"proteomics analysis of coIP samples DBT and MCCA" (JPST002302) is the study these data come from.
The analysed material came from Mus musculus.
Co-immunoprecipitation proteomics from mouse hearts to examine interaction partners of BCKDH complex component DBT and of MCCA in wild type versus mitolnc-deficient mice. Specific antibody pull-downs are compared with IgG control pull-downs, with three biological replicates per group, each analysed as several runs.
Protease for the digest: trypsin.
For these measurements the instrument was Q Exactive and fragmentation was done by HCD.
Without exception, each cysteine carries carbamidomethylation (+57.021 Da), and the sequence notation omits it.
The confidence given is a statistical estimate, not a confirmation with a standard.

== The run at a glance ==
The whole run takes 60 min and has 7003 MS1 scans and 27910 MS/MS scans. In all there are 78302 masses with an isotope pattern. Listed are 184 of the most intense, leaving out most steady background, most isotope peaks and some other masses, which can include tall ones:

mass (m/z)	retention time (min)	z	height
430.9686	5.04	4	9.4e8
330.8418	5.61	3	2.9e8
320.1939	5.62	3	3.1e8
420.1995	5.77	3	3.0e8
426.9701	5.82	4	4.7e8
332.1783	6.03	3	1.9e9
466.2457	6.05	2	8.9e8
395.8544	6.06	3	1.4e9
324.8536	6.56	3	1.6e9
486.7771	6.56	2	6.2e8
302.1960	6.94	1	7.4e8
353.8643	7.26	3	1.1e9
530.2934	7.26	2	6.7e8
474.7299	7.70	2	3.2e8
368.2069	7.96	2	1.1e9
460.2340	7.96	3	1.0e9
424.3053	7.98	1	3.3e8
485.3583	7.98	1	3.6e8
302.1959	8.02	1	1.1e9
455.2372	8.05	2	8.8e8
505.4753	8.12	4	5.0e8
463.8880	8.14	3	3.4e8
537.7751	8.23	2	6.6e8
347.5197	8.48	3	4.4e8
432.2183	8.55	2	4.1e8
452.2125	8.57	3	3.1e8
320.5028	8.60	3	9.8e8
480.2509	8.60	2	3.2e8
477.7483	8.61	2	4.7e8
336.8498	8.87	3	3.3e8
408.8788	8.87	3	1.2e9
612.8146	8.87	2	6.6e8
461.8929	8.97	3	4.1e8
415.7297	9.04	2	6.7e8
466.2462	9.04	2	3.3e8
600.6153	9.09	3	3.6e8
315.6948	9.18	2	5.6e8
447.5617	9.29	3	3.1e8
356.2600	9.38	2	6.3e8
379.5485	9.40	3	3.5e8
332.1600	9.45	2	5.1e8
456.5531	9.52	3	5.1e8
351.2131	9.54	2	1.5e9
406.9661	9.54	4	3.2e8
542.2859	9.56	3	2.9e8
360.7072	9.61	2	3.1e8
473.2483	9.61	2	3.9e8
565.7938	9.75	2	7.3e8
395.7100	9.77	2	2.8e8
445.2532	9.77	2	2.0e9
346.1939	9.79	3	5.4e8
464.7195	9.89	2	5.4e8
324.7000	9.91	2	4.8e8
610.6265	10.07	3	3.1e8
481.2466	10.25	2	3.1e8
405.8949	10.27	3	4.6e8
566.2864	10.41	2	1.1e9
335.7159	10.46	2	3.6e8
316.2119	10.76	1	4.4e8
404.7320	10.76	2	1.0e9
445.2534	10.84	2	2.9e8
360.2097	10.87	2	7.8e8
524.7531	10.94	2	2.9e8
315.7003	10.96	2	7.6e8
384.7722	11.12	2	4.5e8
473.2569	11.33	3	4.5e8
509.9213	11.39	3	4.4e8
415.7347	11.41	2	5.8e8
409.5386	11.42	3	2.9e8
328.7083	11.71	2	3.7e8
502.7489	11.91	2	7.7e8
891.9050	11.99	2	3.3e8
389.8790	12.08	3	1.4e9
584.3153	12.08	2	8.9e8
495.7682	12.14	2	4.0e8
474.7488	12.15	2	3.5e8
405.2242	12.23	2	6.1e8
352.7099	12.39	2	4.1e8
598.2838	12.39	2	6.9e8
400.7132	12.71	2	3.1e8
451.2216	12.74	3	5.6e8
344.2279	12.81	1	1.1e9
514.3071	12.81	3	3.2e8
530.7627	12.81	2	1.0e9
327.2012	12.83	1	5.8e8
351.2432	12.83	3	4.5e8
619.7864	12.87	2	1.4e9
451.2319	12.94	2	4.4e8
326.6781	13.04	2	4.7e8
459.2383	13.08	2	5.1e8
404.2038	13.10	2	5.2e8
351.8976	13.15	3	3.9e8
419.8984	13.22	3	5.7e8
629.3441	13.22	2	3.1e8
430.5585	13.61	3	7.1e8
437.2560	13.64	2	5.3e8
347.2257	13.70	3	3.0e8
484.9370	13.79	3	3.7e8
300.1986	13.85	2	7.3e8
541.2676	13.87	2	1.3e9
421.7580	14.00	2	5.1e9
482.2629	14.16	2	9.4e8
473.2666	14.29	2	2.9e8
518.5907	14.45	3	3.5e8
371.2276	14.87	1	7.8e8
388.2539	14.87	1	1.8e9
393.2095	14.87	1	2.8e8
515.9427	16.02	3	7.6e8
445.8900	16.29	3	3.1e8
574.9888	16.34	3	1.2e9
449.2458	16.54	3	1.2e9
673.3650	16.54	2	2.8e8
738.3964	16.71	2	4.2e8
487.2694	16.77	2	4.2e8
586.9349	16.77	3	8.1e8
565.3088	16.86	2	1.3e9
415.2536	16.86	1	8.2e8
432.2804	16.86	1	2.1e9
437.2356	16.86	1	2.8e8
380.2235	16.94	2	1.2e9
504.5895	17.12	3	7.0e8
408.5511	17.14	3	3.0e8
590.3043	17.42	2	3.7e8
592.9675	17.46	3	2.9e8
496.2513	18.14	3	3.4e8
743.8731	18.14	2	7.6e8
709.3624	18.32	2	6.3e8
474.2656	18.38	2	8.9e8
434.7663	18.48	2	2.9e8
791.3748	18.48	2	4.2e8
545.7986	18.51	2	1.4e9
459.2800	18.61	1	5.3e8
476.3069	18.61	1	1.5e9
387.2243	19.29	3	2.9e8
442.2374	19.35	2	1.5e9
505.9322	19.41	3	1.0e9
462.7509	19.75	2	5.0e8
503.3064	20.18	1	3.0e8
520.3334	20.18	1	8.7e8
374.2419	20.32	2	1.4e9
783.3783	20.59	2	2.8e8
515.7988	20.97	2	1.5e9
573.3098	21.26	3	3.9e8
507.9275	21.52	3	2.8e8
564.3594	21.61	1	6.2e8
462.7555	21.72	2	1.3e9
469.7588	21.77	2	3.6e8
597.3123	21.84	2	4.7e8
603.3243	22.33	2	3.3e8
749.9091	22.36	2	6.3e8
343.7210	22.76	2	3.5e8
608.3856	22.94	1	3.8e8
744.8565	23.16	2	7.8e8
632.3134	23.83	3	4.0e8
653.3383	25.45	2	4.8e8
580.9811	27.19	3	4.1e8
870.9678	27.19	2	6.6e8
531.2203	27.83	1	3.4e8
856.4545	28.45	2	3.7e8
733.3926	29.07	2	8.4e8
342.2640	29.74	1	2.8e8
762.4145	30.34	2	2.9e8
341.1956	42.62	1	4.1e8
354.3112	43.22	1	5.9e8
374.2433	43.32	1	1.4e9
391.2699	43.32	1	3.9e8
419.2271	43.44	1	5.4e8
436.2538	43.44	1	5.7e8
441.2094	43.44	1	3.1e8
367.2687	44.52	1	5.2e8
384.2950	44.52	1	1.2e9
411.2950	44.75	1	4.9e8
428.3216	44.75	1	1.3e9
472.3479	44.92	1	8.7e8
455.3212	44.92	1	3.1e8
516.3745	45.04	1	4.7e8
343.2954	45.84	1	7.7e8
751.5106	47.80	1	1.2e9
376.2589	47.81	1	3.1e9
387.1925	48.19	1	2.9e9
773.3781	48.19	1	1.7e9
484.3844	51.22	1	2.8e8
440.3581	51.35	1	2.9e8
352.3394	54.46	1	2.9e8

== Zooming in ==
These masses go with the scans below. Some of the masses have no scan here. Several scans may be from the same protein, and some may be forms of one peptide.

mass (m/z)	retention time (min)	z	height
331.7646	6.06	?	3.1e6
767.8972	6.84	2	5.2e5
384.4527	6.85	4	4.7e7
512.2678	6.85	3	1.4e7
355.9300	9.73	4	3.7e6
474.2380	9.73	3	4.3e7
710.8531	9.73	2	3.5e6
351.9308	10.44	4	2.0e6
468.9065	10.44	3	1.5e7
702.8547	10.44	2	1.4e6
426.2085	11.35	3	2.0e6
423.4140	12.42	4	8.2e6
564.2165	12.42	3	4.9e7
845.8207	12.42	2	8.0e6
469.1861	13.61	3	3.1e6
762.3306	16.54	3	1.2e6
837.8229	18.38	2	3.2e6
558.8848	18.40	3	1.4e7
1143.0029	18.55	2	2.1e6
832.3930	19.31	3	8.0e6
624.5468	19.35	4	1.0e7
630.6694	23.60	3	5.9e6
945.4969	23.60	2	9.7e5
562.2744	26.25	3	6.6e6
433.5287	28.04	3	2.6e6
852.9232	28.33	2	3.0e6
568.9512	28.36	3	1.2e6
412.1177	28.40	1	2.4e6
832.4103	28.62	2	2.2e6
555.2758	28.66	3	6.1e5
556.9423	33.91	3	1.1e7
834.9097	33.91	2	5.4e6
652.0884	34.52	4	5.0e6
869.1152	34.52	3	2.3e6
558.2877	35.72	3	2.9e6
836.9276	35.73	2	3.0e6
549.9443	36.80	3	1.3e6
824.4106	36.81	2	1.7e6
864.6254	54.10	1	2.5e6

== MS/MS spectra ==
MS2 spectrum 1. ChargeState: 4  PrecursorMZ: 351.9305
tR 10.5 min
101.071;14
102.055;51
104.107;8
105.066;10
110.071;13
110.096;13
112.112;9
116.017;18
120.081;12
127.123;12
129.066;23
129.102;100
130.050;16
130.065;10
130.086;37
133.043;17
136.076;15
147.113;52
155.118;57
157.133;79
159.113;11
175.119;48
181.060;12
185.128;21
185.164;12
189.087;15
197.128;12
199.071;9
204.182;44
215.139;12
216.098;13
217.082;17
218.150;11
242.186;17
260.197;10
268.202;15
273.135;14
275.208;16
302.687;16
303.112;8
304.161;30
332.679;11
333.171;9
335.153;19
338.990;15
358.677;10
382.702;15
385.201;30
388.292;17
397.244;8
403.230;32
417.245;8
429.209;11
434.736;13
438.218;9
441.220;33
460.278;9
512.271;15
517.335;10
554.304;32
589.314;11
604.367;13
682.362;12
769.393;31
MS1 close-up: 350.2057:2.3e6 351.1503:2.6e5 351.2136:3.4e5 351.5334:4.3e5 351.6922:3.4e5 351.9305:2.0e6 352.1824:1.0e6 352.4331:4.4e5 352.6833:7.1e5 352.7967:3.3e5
Matches:
  [+26.0157]-KLEDECSELKK 90%
Protein: Myosin-6 (Myh6, Q02566) (or a close relative)
Peak annotations:
102.055,immonium E
127.123,a1
129.102,y1-18
130.086,y1-17
133.043,immonium C(cam)
147.113,y1
155.118,b1
268.202,b2
275.208,y2
302.687,y5^2
382.702,y6^2
388.292,y3
397.244,b3
438.218,y7-18^2
512.271,b4
517.335,y4
604.367,y5

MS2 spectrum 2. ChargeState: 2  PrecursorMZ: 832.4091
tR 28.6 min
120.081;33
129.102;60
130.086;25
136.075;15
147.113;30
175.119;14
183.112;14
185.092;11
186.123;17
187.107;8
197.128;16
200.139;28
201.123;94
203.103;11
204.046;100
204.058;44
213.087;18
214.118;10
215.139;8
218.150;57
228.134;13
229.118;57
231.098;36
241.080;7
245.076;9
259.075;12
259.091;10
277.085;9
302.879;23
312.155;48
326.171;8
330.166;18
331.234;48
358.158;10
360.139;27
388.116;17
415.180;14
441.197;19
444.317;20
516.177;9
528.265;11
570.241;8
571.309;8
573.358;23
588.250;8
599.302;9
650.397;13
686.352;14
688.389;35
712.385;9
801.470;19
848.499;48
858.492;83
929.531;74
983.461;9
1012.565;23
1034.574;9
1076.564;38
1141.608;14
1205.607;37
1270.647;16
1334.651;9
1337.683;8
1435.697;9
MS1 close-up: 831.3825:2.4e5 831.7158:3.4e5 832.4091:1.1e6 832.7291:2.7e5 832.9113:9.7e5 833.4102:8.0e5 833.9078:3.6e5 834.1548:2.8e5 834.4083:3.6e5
Matches:
  N[+0.9840]LTEEM[+15.9949]AGLDEIIAK 98%
Protein: Myosin-6 (Myh6, Q02566)
Peak annotations:
129.102,y1-18
130.086,y1-17
147.113,y1
197.128,internal LT-18
200.139,y2-18
201.123,a2
203.103,internal TE-28
213.087,internal TE-18
215.139,internal LT
218.150,y2
229.118,b2
231.098,internal TE
241.080,internal EE-18
245.076,internal DE
259.075,internal EM[+15.9949]-18
259.091,internal EE
277.085,internal EM[+15.9949]
312.155,b3-18
330.166,b3
331.234,y3
358.158,internal LDE
360.139,internal TEE
415.180,internal GLDE
441.197,b4-18
444.317,y4
570.241,b5-18
573.358,y5
588.250,b5
688.389,y6
801.470,y7
858.492,y8
929.531,y9
1012.565,y10-64
1076.564,y10
1141.608,y11-64
1205.607,y11
1270.647,y12-64
1334.651,y12
1435.697,y13

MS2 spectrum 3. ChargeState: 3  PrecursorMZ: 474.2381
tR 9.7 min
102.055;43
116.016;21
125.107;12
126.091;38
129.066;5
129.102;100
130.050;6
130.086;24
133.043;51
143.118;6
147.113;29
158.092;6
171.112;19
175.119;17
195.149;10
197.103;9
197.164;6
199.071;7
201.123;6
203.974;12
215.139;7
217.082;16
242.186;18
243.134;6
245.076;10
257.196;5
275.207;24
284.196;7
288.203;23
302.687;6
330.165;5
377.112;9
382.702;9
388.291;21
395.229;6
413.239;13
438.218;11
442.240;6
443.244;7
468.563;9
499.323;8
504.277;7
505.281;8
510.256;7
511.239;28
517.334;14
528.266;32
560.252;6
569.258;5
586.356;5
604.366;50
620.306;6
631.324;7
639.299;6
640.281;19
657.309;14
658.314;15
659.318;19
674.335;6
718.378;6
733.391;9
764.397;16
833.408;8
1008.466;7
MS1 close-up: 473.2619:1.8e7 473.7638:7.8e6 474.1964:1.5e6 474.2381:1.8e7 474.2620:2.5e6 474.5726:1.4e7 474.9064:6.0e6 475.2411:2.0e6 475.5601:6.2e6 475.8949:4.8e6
Compared with scan 1, this peptide measures about 16.00 Da heavier. Recurring here: scan 1's y1, y2, y3, y4, y5, y5^2 and y6^2. Shifted by that mass: that scan's b1 to 171.112, b2 to 284.196, b3 to 413.239, b4 to 528.266.
Matches:
  [+42.0106]-KLEDECSELKK 99%
Protein: Myosin-6 (Myh6, Q02566) (or a close relative)
Peak annotations:
102.055,immonium E
129.102,y1-18
130.086,y1-17
133.043,immonium C(cam)
143.118,a1
147.113,y1
171.112,b1
199.071,internal SE-18
215.139,internal LE-28
217.082,internal SE
242.186,internal LK
243.134,internal LE
245.076,internal ED
257.196,y2-18
275.207,y2
284.196,b2
302.687,y5^2
330.165,internal SEL
377.112,internal ECS
382.702,y6^2
388.291,y3
395.229,b3-18
413.239,b3
438.218,y7-18^2
468.563,prec-17^3
499.323,y4-18
510.256,b4-18
511.239,b4-17
517.334,y4
528.266,b4
560.252,y9-18^2
569.258,y9^2
586.356,y5-18
604.366,y5
639.299,b5-18
640.281,b5-17
657.309,b5
764.397,y6
1008.466,y8

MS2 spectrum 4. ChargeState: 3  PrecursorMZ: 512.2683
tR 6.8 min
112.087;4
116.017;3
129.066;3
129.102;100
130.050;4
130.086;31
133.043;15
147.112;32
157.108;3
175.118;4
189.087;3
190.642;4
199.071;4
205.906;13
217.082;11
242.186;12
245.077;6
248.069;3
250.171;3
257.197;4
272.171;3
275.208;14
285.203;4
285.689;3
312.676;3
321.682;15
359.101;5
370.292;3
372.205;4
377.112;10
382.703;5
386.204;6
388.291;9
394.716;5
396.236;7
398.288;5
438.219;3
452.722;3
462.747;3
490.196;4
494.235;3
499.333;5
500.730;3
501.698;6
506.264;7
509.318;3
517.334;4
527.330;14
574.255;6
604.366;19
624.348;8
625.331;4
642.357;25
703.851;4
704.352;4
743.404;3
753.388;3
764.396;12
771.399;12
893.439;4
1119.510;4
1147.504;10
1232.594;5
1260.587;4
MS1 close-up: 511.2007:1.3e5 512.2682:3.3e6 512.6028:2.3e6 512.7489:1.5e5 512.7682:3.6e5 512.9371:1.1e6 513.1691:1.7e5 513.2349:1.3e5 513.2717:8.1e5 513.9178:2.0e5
Compared with scan 3, the neutral mass is about 114.09 Da heavier. Shared peaks include scan 3's y1, y2, y3, y4, y5, y6 and y6^2. Moved by the same mass: scan 3's b1 to 285.203 (b2 here), b2 to 398.288 (b3 here), b3 to 527.330 (b4 here), b4 to 642.357 (b5 here), b5 to 771.399 (b6 here).
Matches:
  RKLEDECSELKK 99%
Protein: Myosin-6 (Myh6, Q02566) (or a close relative)
Peak annotations:
112.087,immonium R-17
129.102,y1-18
130.086,y1-17
133.043,immonium C(cam)
147.112,y1
189.087,internal SE-28
190.642,b3-18^2
199.071,internal SE-18
217.082,internal SE
242.186,internal KL
245.077,internal ED
248.069,internal CS
257.197,y2-18
275.208,y2
285.203,b2
312.676,b5-18^2
321.682,b5^2
359.101,internal ECS-18
370.292,a3
377.112,internal ECS
382.703,y6^2
386.204,b6^2
388.291,y3
398.288,b3
438.219,y7-18^2
490.196,internal CSEL
499.333,a4
500.730,b8-18^2
506.264,prec-18^3
509.318,b4-18
517.334,y4
527.330,b4
574.255,b9^2
604.366,y5
624.348,b5-18
625.331,b5-17
642.357,b5
743.404,a6
753.388,b6-18
764.396,y6
771.399,b6
893.439,y7
1119.510,a9
1147.504,b9
1232.594,a10
1260.587,b10

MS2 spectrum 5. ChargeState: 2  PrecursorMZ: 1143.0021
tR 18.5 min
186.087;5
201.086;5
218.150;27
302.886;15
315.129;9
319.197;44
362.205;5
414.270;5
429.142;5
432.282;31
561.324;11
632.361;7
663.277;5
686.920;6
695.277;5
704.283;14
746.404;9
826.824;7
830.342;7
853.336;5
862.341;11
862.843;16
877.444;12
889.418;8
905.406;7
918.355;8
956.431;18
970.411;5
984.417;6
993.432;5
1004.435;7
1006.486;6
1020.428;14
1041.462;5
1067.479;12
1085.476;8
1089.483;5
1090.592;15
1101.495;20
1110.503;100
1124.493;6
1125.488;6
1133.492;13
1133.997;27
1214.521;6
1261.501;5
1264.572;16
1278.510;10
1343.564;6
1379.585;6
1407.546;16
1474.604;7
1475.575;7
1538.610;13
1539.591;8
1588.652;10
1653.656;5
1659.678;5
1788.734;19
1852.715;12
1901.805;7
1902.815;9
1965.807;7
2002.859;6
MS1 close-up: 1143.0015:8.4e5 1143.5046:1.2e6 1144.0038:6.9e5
Matches:
  EM[+15.9949]TERLEDEEEMNAELTAK picked at isotope +1 99%
Protein: Myosin-6 (Myh6, Q02566) (or a close relative)
Peak annotations:
186.087,internal NA
201.086,internal AE
218.150,y2
315.129,internal NAE
319.197,y3
414.270,y4-18
432.282,y4
561.324,y5
632.361,y6
663.277,b5
695.277,b11-18^2
704.283,b11^2
746.404,y7
826.824,b13^2
853.336,b14-18^2
862.341,b14^2
862.843,b14^2 isotope
877.444,y8
889.418,y15^2
905.406,b7
918.355,b15-17^2
956.431,b8-64
1006.486,y9
1020.428,b8
1085.476,b9-64
1110.503,prec-64^2
1133.492,prec-18^2
1133.997,prec-17^2
1214.521,b10-64
1264.572,y11
1278.510,b10
1343.564,b11-64
1407.546,b11
1474.604,b12-64
1538.610,b12
1588.652,b13-64
1659.678,b14-64
1852.715,b15
1901.805,b16-64
1902.815,b16-64 isotope
1965.807,b16
2002.859,b17-64

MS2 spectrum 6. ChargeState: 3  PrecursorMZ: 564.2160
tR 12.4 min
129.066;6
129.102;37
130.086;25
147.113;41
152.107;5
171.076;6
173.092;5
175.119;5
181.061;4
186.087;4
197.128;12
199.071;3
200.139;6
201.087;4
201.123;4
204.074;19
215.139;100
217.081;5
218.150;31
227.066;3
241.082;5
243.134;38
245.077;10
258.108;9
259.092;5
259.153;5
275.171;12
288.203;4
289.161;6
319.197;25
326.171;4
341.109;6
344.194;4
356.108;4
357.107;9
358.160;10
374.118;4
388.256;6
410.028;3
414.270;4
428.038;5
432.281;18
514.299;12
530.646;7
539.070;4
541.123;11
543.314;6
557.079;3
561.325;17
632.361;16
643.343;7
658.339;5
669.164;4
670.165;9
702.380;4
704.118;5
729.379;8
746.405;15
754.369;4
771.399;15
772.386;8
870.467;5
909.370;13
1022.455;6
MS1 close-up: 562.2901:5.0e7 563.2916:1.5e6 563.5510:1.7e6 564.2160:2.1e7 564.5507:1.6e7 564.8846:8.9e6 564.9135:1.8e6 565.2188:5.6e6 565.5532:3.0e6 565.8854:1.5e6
Matches:
  LEDEEEM[+15.9949]NAELTAK with an iron(III) ion in place of three protons (+52.911 Da); the site is not settled 90%
Protein: Myosin-6 (Myh6, Q02566) (or a close relative)
Peak annotations:
129.102,y1-18
130.086,y1-17
147.113,y1
173.092,internal TA
186.087,internal NA
200.139,y2-18
201.087,internal AE
201.123,y2-17
215.139,a2
217.081,internal ED-28
218.150,y2
227.066,internal ED-18
241.082,internal EE-18
243.134,b2
245.077,internal ED
259.092,internal EE
319.197,y3
358.160,b3
414.270,y4-18
432.281,y4
543.314,y5-18
561.325,y5
632.361,y6
729.379,y7-17
746.405,y7

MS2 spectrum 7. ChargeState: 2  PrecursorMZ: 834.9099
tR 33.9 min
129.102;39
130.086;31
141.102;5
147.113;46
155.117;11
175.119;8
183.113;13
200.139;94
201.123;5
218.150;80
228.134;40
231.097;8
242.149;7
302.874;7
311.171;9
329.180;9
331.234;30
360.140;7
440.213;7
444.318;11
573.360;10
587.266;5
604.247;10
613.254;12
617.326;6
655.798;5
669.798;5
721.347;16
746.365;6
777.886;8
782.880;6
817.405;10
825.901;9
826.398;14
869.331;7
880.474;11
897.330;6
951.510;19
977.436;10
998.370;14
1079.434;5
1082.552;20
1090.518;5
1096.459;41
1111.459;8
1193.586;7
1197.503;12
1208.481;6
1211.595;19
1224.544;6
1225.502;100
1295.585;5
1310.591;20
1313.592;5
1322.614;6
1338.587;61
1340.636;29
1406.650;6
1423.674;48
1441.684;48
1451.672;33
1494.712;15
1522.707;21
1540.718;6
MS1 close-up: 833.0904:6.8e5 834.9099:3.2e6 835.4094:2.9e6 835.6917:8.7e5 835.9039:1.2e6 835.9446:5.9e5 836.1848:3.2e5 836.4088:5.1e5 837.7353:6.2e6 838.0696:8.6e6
Against scan 2, the neutral mass is about 5.00 Da heavier. Shared peaks include that scan's y1, y2, y3, y4 and y5.
Matches:
  NLTEEMAGLDEIIAK with a sodium ion in place of a proton (+21.982 Da) (unlocalised) 90%
Protein: Myosin-6 (Myh6, Q02566)
Peak annotations:
129.102,y1-18
130.086,y1-17
147.113,y1
200.139,a2
201.123,y2-17
218.150,y2
228.134,b2
231.097,internal TE
242.149,internal AGL
311.171,b3-18
329.180,b3
331.234,y3
360.140,internal TEE
440.213,b4-18
444.318,y4
573.360,y5
587.266,b5
721.347,y13^2
777.886,y14^2
825.901,prec-18^2
826.398,prec-17^2
880.474,y8
951.510,y9
1079.434,b10-17
1082.552,y10
1096.459,b10
1193.586,y11-18
1197.503,a11
1208.481,b11-17
1211.595,y11
1225.502,b11
1310.591,a12
1322.614,y12-18
1338.587,b12
1340.636,y12
1423.674,y13-18
1441.684,y13
1451.672,b13
1494.712,a14
1522.707,b14

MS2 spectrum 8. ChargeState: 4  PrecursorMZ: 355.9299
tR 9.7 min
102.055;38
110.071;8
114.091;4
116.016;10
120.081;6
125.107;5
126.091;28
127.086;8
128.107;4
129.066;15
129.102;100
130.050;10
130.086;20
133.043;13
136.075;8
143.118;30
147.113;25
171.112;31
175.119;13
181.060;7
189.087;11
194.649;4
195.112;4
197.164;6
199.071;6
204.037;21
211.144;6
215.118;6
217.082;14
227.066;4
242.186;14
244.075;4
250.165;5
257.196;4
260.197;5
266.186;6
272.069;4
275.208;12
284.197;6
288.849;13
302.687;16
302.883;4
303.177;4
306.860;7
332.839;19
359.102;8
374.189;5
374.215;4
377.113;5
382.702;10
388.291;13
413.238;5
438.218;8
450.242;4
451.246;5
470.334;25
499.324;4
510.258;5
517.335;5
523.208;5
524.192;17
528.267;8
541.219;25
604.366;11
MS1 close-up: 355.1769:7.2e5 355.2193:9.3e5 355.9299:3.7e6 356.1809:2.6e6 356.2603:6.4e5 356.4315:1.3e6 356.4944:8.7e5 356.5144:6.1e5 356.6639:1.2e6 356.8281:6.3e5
Same neutral mass as scan 3, in a different charge state and at about the same time. Recurring here: scan 3's b4, y1, y2, y3, y4, y5, y5^2 and y6^2.
Matches:
  [+42.0106]-KLEDECSELKK 95%
Protein: Myosin-6 (Myh6, Q02566) (or a close relative)
Peak annotations:
102.055,immonium E
129.102,y1-18
130.086,y1-17
133.043,immonium C(cam)
143.118,a1
147.113,y1
171.112,b1
194.649,y3^2
250.165,y4-18^2
257.196,y2-18
266.186,b2-18
275.208,y2
284.197,b2
302.687,y5^2
359.102,internal ECS-18
374.189,y6-17^2
377.113,internal ECS
382.702,y6^2
388.291,y3
413.238,b3
438.218,y7-18^2
499.324,y4-18
510.258,b4-18
517.335,y4
528.267,b4
604.366,y5

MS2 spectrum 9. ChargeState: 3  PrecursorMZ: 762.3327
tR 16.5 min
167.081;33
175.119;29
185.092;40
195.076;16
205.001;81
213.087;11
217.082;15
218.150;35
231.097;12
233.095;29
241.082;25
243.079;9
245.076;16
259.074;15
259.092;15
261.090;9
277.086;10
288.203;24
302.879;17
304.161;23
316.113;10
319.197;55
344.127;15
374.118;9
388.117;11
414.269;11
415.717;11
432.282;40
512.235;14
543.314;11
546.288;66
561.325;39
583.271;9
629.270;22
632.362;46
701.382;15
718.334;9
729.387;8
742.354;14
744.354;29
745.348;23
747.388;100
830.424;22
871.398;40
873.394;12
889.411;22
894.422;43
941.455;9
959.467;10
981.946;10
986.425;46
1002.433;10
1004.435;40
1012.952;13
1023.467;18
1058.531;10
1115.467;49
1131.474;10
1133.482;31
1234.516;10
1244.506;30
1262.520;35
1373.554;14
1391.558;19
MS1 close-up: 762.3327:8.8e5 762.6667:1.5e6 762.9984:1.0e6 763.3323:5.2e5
Relative to scan 6, this peptide measures about 594.35 Da heavier. The peaks in common include that scan's y2, y3, y4, y5 and y6.
Matches:
  EMTERLEDEEEM[+15.9949]N[+0.9840]AELTAK 99%
Protein: Myosin-6 (Myh6, Q02566) (or a close relative)
Peak annotations:
213.087,internal TE-18
217.082,internal ED-28
218.150,y2
231.097,internal TE
233.095,a2
241.082,internal EE-18
243.079,b2-18
245.076,internal ED
259.074,internal EM[+15.9949]-18
259.092,internal EE
261.090,b2
277.086,internal EM[+15.9949]
316.113,internal N[+0.9840]AE
319.197,y3
344.127,b3-18
374.118,internal EDE
414.269,y4-18
432.282,y4
512.235,y9^2
543.314,y5-18
561.325,y5
629.270,b5-18
632.362,y6
742.354,b6-18
747.388,y7
830.424,y8-64
871.398,b7-18
889.411,b7
894.422,y8
959.467,y9-64
986.425,b8-18
1004.435,b8
1012.952,y17^2
1023.467,y9
1115.467,b9-18
1133.482,b9
1244.506,b10-18
1262.520,b10
1373.554,b11-18
1391.558,b11

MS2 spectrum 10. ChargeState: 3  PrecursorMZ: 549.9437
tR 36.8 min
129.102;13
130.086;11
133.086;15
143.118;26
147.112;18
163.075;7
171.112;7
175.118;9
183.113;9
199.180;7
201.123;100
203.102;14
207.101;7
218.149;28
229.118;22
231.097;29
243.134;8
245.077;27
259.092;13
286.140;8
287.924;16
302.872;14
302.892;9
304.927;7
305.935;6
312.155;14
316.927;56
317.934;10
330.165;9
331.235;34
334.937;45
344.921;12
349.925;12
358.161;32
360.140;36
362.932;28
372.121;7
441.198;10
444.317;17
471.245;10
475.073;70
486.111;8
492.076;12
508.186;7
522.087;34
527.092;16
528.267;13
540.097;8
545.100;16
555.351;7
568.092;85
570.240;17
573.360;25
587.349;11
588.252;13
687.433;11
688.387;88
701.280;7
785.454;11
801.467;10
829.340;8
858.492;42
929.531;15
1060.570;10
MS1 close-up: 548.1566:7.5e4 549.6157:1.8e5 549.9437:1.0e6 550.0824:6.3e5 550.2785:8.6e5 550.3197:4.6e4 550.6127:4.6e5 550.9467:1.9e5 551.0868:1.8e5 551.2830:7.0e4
Against scan 2, this peptide measures about 15.99 Da lighter. The peaks in common include that scan's y2, y3, y4, y5, y6, y7, y8 and y9. Moved by the same mass: scan 2's y10 to 1060.570.
Matches:
  N[+0.9840]LTEEMAGLDEIIAK 99%
Protein: Myosin-6 (Myh6, Q02566)
Peak annotations:
129.102,y1-18
130.086,y1-17
147.112,y1
201.123,a2
218.149,y2
229.118,b2
286.140,internal GLD
312.155,b3-18
330.165,b3
331.235,y3
358.161,internal LDE
360.140,internal TEE
441.198,b4-18
444.317,y4
471.245,internal LDEI
555.351,y5-18
570.240,b5-18
573.360,y5
588.252,b5
688.387,y6
701.280,b6-18
801.467,y7
829.340,b8-18
858.492,y8
929.531,y9
1060.570,y10

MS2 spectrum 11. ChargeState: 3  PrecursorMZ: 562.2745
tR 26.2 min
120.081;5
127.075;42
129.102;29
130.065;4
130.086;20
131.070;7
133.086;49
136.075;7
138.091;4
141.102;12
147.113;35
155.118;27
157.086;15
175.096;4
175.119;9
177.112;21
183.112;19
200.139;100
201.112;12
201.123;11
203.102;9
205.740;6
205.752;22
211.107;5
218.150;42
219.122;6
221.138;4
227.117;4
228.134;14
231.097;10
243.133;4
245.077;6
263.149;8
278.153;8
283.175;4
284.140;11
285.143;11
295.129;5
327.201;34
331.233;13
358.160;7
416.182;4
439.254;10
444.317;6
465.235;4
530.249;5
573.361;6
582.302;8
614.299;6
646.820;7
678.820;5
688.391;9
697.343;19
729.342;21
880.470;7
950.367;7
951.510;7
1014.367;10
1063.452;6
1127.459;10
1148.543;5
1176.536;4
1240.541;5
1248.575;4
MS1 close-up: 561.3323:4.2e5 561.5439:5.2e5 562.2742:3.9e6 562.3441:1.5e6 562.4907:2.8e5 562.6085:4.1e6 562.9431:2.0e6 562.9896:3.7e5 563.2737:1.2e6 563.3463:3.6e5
Matches: unassigned

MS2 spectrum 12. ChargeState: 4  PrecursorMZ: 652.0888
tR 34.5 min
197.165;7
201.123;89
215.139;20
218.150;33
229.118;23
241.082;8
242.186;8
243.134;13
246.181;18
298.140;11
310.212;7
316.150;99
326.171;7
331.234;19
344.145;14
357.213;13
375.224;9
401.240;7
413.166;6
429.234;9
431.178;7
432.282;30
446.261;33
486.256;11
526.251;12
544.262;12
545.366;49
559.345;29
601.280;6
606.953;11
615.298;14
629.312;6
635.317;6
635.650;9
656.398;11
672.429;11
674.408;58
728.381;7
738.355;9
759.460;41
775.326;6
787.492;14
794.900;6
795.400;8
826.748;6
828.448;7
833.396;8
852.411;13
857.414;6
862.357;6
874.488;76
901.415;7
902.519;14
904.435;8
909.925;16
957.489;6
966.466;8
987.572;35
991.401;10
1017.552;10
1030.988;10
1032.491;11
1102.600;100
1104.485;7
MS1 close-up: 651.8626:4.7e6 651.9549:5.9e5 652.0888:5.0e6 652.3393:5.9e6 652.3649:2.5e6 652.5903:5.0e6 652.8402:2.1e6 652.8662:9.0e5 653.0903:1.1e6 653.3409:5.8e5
Matches:
  KLEDECSELKKDIDDLELTLAK 99%
Protein: Myosin-6 (Myh6, Q02566) (or a close relative)
Peak annotations:
201.123,y2-17
218.150,y2
242.186,b2
331.234,y3
344.145,internal DID
357.213,internal KDI
432.282,y4
486.256,b4
545.366,y5
606.953,b15^3
615.298,b5
656.398,y6-18
674.408,y6
738.355,b12^2
775.326,b6
787.492,y7
794.900,b13^2
795.400,b13^2 isotope
852.411,b14^2
862.357,b7
901.415,b15-17^2
902.519,y8
909.925,b15^2
966.466,b16^2
991.401,b8
1017.552,y9
1030.988,b17^2
1104.485,b9
Likely co-fragmented peptide: SLDLDSIIAEVK (2+), giving y2 246.181, b3 316.150, y3 375.224, b4 429.234, y4 446.261, b5 544.262, y5 559.345, y6 672.429, y7 759.460, y8 874.488, y9 987.572, y10 1102.600

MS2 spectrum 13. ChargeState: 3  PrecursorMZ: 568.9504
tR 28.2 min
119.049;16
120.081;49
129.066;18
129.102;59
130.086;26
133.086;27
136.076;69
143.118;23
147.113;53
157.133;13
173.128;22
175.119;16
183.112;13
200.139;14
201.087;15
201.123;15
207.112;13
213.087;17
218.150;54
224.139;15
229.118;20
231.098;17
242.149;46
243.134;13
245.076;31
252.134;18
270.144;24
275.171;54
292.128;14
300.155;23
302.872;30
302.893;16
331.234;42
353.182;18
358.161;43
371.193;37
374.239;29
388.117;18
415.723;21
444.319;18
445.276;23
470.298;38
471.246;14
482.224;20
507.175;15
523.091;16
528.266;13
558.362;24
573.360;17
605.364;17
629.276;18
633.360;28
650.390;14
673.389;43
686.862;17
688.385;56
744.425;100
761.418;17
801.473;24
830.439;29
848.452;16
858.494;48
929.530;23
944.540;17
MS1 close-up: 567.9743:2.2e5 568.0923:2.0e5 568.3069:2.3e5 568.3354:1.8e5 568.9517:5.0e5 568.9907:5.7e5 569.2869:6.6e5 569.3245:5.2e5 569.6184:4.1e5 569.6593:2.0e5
Against scan 2, the neutral mass is about 41.03 Da heavier. The peaks in common include scan 2's y2, y3, y4, y5, y6, y7, y8 and y9. Shifted by that mass: scan 2's b2 to 270.144, b3 to 371.193, b5 to 629.276.
Matches:
  [+42.0106]-NLTEEM[+15.9949]AGLDEIIAK 85%
Protein: Myosin-6 (Myh6, Q02566)
Peak annotations:
129.066,a1
129.102,y1-18
130.086,y1-17
147.113,y1
200.139,y2-18
201.123,y2-17
218.150,y2
242.149,a2
252.134,b2-18
270.144,b2
331.234,y3
353.182,b3-18
358.161,internal LDE
371.193,b3
444.319,y4
471.246,internal LDEI
482.224,b4-18
507.175,internal TEEM[+15.9949]
573.360,y5
629.276,b5
688.385,y6
801.473,y7
858.494,y8
929.530,y9

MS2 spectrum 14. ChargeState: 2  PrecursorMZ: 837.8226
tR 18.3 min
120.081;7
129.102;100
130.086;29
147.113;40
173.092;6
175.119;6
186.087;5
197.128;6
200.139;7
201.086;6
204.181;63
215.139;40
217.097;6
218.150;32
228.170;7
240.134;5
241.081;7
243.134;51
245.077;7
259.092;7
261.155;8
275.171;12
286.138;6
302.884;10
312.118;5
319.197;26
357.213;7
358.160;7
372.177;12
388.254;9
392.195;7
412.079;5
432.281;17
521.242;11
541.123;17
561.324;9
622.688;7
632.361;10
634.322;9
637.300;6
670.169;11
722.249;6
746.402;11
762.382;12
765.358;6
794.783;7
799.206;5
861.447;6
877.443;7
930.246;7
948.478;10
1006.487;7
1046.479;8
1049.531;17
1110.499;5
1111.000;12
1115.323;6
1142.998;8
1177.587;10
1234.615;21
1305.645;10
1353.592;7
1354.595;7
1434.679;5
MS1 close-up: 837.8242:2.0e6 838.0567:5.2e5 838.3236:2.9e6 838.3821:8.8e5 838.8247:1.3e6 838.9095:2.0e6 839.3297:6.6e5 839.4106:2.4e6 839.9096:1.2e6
Relative to scan 6, this peptide measures about 16.00 Da lighter. Recurring here: scan 6's b3, y1, y2, y3, y4, y5, y6 and y7.
Matches:
  LEDEEEMNAELTAK + an iron(III) ion in place of three protons (+52.911 Da) (site open) 90%
Protein: Myosin-6 (Myh6, Q02566) (or a close relative)
Peak annotations:
129.102,y1-18
130.086,y1-17
147.113,y1
200.139,y2-18
215.139,a2
218.150,y2
243.134,b2
319.197,y3
358.160,b3
432.281,y4
561.324,y5
632.361,y6
746.402,y7
877.443,y8
1006.487,y9

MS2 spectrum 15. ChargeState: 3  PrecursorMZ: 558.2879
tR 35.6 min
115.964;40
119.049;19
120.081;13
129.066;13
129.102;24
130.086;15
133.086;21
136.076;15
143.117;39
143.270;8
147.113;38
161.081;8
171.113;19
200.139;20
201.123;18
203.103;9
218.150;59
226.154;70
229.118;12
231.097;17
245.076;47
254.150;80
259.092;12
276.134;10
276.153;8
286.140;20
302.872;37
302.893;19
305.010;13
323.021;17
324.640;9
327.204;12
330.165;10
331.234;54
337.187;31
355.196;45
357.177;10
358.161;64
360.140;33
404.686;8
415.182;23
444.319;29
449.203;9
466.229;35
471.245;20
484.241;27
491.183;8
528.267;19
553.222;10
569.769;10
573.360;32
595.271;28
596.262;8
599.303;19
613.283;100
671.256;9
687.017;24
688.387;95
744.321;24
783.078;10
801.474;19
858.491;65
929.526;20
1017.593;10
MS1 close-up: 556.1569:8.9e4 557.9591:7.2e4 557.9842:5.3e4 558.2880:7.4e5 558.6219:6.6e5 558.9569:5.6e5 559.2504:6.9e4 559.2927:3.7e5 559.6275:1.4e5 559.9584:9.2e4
Relative to scan 7, the neutral mass is about 4.04 Da heavier. Shared peaks include that scan's y1, y2, y3, y4 and y5.
Matches:
  [+26.0157]-NLTEEMAGLDEIIAK 90%
Protein: Myosin-6 (Myh6, Q02566)
Peak annotations:
129.066,internal AG
129.102,y1-18
130.086,y1-17
143.117,internal GL-28
147.113,y1
171.113,internal GL
200.139,y2-18
201.123,y2-17
203.103,internal TE-28
218.150,y2
226.154,a2
229.118,internal LD
231.097,internal TE
245.076,internal DE
254.150,b2
259.092,internal EE
286.140,internal GLD
327.204,a3
331.234,y3
337.187,b3-18
355.196,b3
357.177,internal AGLD
358.161,internal LDE
360.140,internal TEE
415.182,internal GLDE
444.319,y4
466.229,b4-18
471.245,internal LDEI
484.241,b4
491.183,internal TEEM
573.360,y5
595.271,b5-18
596.262,b5-17
613.283,b5
688.387,y6
744.321,b6
801.474,y7
858.491,y8
929.526,y9

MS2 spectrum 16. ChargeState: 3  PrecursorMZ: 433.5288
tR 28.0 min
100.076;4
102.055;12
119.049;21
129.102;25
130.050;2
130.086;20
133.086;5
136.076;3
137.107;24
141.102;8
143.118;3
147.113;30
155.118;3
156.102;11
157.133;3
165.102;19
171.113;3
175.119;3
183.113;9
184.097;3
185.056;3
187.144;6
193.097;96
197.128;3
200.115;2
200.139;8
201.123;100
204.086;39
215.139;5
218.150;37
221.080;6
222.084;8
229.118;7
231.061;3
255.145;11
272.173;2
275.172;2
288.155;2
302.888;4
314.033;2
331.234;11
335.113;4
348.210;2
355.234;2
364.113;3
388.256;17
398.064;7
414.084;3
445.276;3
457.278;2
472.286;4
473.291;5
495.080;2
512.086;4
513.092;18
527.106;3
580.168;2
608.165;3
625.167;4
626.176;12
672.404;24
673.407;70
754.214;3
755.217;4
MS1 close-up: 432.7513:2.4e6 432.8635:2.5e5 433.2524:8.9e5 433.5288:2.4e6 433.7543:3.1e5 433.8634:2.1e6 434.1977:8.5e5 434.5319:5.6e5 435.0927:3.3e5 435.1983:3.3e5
Matches:
  DIDDLELTLAK + an iron(III) ion in place of three protons (+52.911 Da) (site open) 90%
Protein: Myosin-6 (Myh6, Q02566) (or a close relative)
Peak annotations:
102.055,immonium E
129.102,y1-18
130.086,y1-17
147.113,y1
200.139,y2-18
201.123,a2
218.150,y2
229.118,b2
331.234,y3
512.086,b4
625.167,b5
754.214,b6

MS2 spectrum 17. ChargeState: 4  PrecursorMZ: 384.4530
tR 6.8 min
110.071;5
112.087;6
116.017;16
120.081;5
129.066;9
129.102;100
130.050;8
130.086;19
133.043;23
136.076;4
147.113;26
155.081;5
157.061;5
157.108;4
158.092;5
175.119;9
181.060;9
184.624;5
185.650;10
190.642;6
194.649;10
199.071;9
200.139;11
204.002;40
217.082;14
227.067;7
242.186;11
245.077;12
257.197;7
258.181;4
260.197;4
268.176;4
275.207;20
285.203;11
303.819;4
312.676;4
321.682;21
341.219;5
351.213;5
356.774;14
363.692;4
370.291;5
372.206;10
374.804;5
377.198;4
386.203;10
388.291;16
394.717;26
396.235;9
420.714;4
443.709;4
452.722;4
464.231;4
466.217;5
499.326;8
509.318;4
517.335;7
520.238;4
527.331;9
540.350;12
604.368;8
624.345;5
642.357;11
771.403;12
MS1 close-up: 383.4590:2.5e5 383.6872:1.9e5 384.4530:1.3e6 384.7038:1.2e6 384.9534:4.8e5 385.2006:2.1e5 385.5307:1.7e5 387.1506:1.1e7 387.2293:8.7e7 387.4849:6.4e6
The same neutral mass as scan 4, in a different charge state and at about the same time. The peaks in common include that scan's b5^2, b6, b6^2, y1, y2, y3, y4 and y5.
Matches:
  RKLEDECSELKK 99%
Protein: Myosin-6 (Myh6, Q02566) (or a close relative)
Peak annotations:
112.087,immonium R-17
129.102,y1-18
130.086,y1-17
133.043,immonium C(cam)
147.113,y1
190.642,b3-18^2
194.649,y3^2
257.197,y2-18
258.181,y2-17
268.176,b2-17
275.207,y2
285.203,b2
312.676,b5-18^2
321.682,b5^2
370.291,a3
377.198,b6-18^2
386.203,b6^2
388.291,y3
466.217,b7^2
499.326,y4-18
509.318,b4-18
517.335,y4
527.331,b4
604.368,y5
624.345,b5-18
642.357,b5
771.403,b6

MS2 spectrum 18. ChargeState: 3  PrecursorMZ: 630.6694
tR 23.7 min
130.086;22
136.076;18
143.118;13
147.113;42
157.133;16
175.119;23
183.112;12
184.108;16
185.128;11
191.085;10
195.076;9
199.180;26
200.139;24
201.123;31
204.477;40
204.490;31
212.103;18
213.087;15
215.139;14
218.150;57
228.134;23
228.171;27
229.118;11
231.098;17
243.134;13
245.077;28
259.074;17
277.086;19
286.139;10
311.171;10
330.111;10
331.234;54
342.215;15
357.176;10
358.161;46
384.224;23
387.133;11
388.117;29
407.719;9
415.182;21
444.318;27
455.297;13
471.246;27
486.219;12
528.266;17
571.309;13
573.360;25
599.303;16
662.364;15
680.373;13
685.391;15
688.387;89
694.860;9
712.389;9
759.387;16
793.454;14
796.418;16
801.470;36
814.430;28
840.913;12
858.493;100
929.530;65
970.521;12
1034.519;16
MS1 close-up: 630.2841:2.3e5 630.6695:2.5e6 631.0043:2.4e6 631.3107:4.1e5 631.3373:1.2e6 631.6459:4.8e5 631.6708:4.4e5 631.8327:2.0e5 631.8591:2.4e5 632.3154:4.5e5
Compared with scan 13, the neutral mass is about 185.16 Da heavier. Recurring here: that scan's y2, y3, y4, y5, y6, y7, y8 and y9. Shifted by that mass: that scan's b2 to 455.297 (b4 here), b5 to 814.430 (b7 here).
Matches:
  VKNLTEEM[+15.9949]AGLDEIIAK 99%
Protein: Myosin-6 (Myh6, Q02566)
Peak annotations:
130.086,y1-17
147.113,y1
157.133,internal IA-28
185.128,internal IA
200.139,y2-18
201.123,y2-17
213.087,internal TE-18
215.139,internal LT
218.150,y2
228.134,internal NL
228.171,b2
229.118,internal LD
231.098,internal TE
243.134,internal EI
245.077,internal DE
259.074,internal EM[+15.9949]-18
277.086,internal EM[+15.9949]
286.139,internal GLD
331.234,y3
342.215,b3
357.176,internal AGLD
358.161,internal LDE
407.719,b7^2
415.182,internal GLDE
444.318,y4
455.297,b4
471.246,internal LDEI
573.360,y5
685.391,b6
688.387,y6
796.418,b7-18
801.470,y7
814.430,b7
858.493,y8
929.530,y9

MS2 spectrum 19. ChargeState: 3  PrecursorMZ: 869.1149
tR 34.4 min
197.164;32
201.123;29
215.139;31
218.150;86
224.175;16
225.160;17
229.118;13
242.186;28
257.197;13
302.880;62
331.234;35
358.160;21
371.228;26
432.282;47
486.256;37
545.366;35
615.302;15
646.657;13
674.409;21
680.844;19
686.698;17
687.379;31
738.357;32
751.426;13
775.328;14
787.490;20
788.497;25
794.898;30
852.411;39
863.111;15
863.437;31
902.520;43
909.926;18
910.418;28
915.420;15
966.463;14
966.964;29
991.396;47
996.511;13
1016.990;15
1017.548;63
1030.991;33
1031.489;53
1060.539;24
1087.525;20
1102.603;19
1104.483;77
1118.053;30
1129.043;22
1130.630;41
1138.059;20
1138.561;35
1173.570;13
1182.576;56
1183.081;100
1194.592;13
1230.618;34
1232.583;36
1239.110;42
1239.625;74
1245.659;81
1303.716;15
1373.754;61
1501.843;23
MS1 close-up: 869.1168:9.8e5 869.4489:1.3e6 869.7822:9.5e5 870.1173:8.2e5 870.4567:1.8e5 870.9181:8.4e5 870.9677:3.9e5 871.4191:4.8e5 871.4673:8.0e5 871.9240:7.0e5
The same neutral mass as scan 12, in a different charge state and at about the same time. Recurring here: scan 12's y2, y3, y4, y5, y6, y7, y8 and y9.
Matches:
  KLEDECSELKKDIDDLELTLAK 99%
Protein: Myosin-6 (Myh6, Q02566) (or a close relative)
Peak annotations:
201.123,y2-17
215.139,internal LT
218.150,y2
224.175,b2-18
225.160,b2-17
229.118,internal DI
242.186,b2
257.197,internal KK
331.234,y3
358.160,internal LED
371.228,b3
432.282,y4
486.256,b4
545.366,y5
615.302,b5
674.409,y6
680.844,b11^2
687.379,y12^2
738.357,b12^2
751.426,y13^2
775.328,b6
787.490,y7
794.898,b13^2
852.411,b14^2
863.111,prec-18^3
863.437,prec-17^3
902.520,y8
909.926,b15^2
966.463,b16^2
966.964,b16^2 isotope
991.396,b8
1017.548,y9
1030.991,b17^2
1031.489,b17^2 isotope
1060.539,y18^2
1087.525,b18^2
1104.483,b9
1118.053,y19^2
1129.043,b19-18^2
1130.630,y10
1138.059,b19^2
1138.561,b19^2 isotope
1173.570,y20-18^2
1182.576,y20^2
1183.081,y20^2 isotope
1194.592,b20^2
1230.618,y21-17^2
1232.583,b10
1239.110,y21^2
1245.659,y11
1373.754,y12
1501.843,y13

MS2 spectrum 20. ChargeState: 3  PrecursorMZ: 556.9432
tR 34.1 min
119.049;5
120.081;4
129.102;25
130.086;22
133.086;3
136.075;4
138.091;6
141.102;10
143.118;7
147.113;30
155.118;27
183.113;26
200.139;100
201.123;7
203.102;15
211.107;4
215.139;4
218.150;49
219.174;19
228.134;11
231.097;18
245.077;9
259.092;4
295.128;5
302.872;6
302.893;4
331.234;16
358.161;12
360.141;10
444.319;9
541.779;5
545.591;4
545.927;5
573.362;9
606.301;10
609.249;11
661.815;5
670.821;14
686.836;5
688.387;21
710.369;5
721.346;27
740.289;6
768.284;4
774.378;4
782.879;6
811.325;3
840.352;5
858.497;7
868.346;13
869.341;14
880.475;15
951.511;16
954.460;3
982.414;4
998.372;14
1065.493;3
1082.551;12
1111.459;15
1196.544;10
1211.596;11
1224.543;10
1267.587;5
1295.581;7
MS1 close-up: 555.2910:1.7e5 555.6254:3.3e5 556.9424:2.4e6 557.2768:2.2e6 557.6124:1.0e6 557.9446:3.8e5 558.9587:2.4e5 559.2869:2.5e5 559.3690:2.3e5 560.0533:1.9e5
Same neutral mass as scan 7, in a different charge state and at about the same time. A modification may sit on another residue here, which would move the fragments between the two sites. The peaks in common include scan 7's b2, y1, y2, y3, y4, y5, y11 and y13^2.
Matches:
  NLTEEMAGLDEIIAK plus a sodium ion in place of a proton (+21.982 Da), site not determined 90%
Protein: Myosin-6 (Myh6, Q02566)
Peak annotations:
129.102,y1-18
130.086,y1-17
147.113,y1
200.139,a2
201.123,y2-17
203.102,internal TE-28
211.107,b2-17
215.139,internal LT
218.150,y2
228.134,b2
231.097,internal TE
245.077,internal DE
331.234,y3
358.161,internal LDE
444.319,y4
573.362,y5
606.301,y11^2
609.249,b5
661.815,y12-18^2
670.821,y12^2
688.387,y6
721.346,y13^2
740.289,b6
811.325,b7
840.352,a8
858.497,y8
868.346,b8
1211.596,y11

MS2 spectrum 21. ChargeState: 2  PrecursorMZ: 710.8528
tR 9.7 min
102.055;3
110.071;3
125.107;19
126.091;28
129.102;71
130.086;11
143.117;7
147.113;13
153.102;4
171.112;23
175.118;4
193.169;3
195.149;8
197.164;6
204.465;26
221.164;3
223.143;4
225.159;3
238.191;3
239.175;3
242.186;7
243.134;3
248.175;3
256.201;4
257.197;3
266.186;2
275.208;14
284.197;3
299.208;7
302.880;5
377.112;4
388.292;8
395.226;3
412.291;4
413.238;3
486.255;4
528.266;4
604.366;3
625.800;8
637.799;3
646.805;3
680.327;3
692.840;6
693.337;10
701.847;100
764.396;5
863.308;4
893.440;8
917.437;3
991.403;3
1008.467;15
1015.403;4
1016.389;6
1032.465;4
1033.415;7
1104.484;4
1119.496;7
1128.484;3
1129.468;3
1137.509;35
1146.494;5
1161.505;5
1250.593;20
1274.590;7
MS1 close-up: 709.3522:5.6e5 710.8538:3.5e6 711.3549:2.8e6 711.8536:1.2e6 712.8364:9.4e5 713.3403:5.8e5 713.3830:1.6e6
The same neutral mass as scan 8, in a different charge state and at about the same time. Recurring here: that scan's b1, b2, b3, b4, y1, y2, y3 and y5.
Matches:
  [+42.0106]-KLEDECSELKK 98%
Protein: Myosin-6 (Myh6, Q02566) (or a close relative)
Peak annotations:
102.055,immonium E
129.102,y1-18
130.086,y1-17
143.117,a1
147.113,y1
171.112,b1
242.186,internal LK
243.134,internal LE
256.201,a2
257.197,y2-18
266.186,b2-18
275.208,y2
284.197,b2
377.112,internal ECS
388.292,y3
395.226,b3-18
413.238,b3
528.266,b4
604.366,y5
625.800,y10^2
637.799,b10^2
701.847,prec-18^2
764.396,y6
893.440,y7
1008.467,y8
1015.403,b8-18
1016.389,b8-17
1033.415,b8
1119.496,y9-18
1128.484,b9-18
1129.468,b9-17
1137.509,y9
1146.494,b9
1250.593,y10
1274.590,b10

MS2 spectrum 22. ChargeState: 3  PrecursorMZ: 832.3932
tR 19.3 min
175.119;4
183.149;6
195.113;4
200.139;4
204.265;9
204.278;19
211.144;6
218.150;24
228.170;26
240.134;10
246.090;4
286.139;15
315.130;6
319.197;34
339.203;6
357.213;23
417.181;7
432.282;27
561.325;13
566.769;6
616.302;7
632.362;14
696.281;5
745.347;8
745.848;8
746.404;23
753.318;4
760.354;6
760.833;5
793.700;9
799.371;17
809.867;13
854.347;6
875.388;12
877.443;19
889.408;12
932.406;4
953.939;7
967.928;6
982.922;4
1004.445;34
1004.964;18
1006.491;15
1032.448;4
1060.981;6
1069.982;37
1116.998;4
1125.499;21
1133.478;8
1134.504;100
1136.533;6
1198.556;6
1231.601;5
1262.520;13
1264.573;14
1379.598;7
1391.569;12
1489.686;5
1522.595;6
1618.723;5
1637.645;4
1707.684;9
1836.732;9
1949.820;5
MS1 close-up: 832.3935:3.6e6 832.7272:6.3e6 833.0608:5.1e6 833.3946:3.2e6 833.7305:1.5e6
Compared with scan 14, the neutral mass is about 820.53 Da heavier. Recurring here: scan 14's y2, y3, y4, y5, y6, y7, y8 and y9.
Matches:
  VKEMTERLEDEEEMNAELTAK 99%
Protein: Myosin-6 (Myh6, Q02566) (or a close relative)
Peak annotations:
200.139,y2-18
211.144,b2-17
218.150,y2
228.170,b2
246.090,internal MN
315.130,internal NAE
319.197,y3
339.203,b3-18
357.213,b3
432.282,y4
561.325,y5
616.302,b10^2
632.362,y6
745.347,b12^2
745.848,b12^2 isotope
746.404,y7
799.371,y20^3
809.867,b13^2
875.388,b14^2
877.443,y8
932.406,b15^2
953.939,y16^2
967.928,b16^2
1006.491,y9
1032.448,b17^2
1060.981,y18-18^2
1069.982,y18^2
1125.499,y19-18^2
1134.504,y19^2
1198.556,y20^2
1231.601,b10
1264.573,y11
1379.598,y12
1489.686,b12
1618.723,b13

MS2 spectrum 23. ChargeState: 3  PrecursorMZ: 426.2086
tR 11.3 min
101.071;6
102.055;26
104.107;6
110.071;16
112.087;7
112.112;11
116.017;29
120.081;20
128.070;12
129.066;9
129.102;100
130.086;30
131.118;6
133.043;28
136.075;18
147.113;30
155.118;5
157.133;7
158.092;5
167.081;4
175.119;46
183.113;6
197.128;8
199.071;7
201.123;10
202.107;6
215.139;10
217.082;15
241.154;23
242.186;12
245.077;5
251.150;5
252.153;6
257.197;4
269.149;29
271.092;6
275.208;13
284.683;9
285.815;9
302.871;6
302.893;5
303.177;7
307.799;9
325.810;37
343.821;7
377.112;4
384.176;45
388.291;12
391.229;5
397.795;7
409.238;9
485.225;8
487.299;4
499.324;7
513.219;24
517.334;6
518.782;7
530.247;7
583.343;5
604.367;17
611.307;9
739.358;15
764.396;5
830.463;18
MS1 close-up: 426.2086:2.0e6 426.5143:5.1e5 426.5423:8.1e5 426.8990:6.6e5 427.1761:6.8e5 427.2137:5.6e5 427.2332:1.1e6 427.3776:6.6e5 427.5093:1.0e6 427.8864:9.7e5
Compared with scan 1, this peptide measures about 128.09 Da lighter. Recurring here: scan 1's y1, y2, y3, y4 and y5. Moved by the same mass: scan 1's b3 to 269.149 (b2 here), b4 to 384.176 (b3 here).
Matches:
  [+26.0157]-LEDECSELKK 90%
Protein: Myosin-6 (Myh6, Q02566) (or a close relative)
Peak annotations:
102.055,immonium E
112.112,a1
129.102,y1-18
130.086,y1-17
133.043,immonium C(cam)
147.113,y1
241.154,a2
257.197,y2-18
269.149,b2
275.208,y2
377.112,internal ECS
384.176,b3
388.291,y3
485.225,a4
499.324,y4-18
513.219,b4
517.334,y4
604.367,y5
764.396,y6

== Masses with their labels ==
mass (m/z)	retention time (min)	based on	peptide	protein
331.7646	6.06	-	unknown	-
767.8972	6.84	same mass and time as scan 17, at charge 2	RKLEDECSELKK	Myh6 (or a close relative)
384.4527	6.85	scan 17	RKLEDECSELKK	Myh6 (or a close relative)
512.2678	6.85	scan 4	RKLEDECSELKK	Myh6 (or a close relative)
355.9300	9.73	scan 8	[+42.0106]-KLEDECSELKK	Myh6 (or a close relative)
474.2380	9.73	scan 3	[+42.0106]-KLEDECSELKK	Myh6 (or a close relative)
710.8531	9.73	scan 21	[+42.0106]-KLEDECSELKK	Myh6 (or a close relative)
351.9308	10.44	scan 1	[+26.0157]-KLEDECSELKK	Myh6 (or a close relative)
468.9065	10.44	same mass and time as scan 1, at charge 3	[+26.0157]-KLEDECSELKK	Myh6 (or a close relative)
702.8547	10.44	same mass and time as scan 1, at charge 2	[+26.0157]-KLEDECSELKK	Myh6 (or a close relative)
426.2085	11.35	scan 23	[+26.0157]-LEDECSELKK	Myh6 (or a close relative)
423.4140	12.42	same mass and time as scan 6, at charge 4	LEDEEEM[+15.9949]NAELTAK and an iron(III) ion in place of three protons (+52.911 Da), position not fixed by the fragments	Myh6 (or a close relative)
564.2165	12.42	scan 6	LEDEEEM[+15.9949]NAELTAK + an iron(III) ion in place of three protons (+52.911 Da) (site open)	Myh6 (or a close relative)
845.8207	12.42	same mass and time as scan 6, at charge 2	LEDEEEM[+15.9949]NAELTAK with an iron(III) ion in place of three protons (+52.911 Da); the site is not settled	Myh6 (or a close relative)
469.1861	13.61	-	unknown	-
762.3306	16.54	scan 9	EMTERLEDEEEM[+15.9949]N[+0.9840]AELTAK	Myh6 (or a close relative)
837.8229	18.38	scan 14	LEDEEEMNAELTAK with an iron(III) ion in place of three protons (+52.911 Da) (unlocalised)	Myh6 (or a close relative)
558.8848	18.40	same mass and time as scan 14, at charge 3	LEDEEEMNAELTAK plus an iron(III) ion in place of three protons (+52.911 Da), site not determined	Myh6 (or a close relative)
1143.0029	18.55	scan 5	EM[+15.9949]TERLEDEEEMNAELTAK picked at isotope +1	Myh6 (or a close relative)
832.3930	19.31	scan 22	VKEMTERLEDEEEMNAELTAK	Myh6 (or a close relative)
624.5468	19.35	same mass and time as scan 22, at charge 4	VKEMTERLEDEEEMNAELTAK	Myh6 (or a close relative)
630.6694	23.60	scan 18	VKNLTEEM[+15.9949]AGLDEIIAK	Myh6
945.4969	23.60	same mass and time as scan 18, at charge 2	VKNLTEEM[+15.9949]AGLDEIIAK	Myh6
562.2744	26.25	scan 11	unknown	-
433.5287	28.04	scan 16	DIDDLELTLAK and an iron(III) ion in place of three protons (+52.911 Da), position not fixed by the fragments	Myh6 (or a close relative)
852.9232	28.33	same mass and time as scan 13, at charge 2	[+42.0106]-NLTEEM[+15.9949]AGLDEIIAK	Myh6
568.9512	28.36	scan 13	[+42.0106]-NLTEEM[+15.9949]AGLDEIIAK	Myh6
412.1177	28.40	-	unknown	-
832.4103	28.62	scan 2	N[+0.9840]LTEEM[+15.9949]AGLDEIIAK	Myh6
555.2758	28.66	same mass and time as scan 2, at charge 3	N[+0.9840]LTEEM[+15.9949]AGLDEIIAK	Myh6
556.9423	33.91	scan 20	NLTEEMAGLDEIIAK, carrying a sodium ion in place of a proton (+21.982 Da) at an undetermined site	Myh6
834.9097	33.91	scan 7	NLTEEMAGLDEIIAK and a sodium ion in place of a proton (+21.982 Da), position not fixed by the fragments	Myh6
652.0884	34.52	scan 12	KLEDECSELKKDIDDLELTLAK	Myh6 (or a close relative)
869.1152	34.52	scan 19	KLEDECSELKKDIDDLELTLAK	Myh6 (or a close relative)
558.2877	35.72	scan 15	[+26.0157]-NLTEEMAGLDEIIAK	Myh6
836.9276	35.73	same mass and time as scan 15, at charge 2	[+26.0157]-NLTEEMAGLDEIIAK	Myh6
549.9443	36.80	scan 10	N[+0.9840]LTEEMAGLDEIIAK	Myh6
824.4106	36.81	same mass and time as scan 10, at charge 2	N[+0.9840]LTEEMAGLDEIIAK	Myh6
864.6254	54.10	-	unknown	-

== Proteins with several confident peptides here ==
- Scans 1, 2, 3, 4, 5, 6, 7, 8, 9, 10, 12, 13, 14, 15, 16, 17, 18, 19, 20, 21, 22 and 23: 10 peptides of Myosin-6 (Myh6, Q02566). These scans cover residues 921-941, 943-965 and 977-993 of its 1938 residues. 8 of the peptides could also come from a close relative.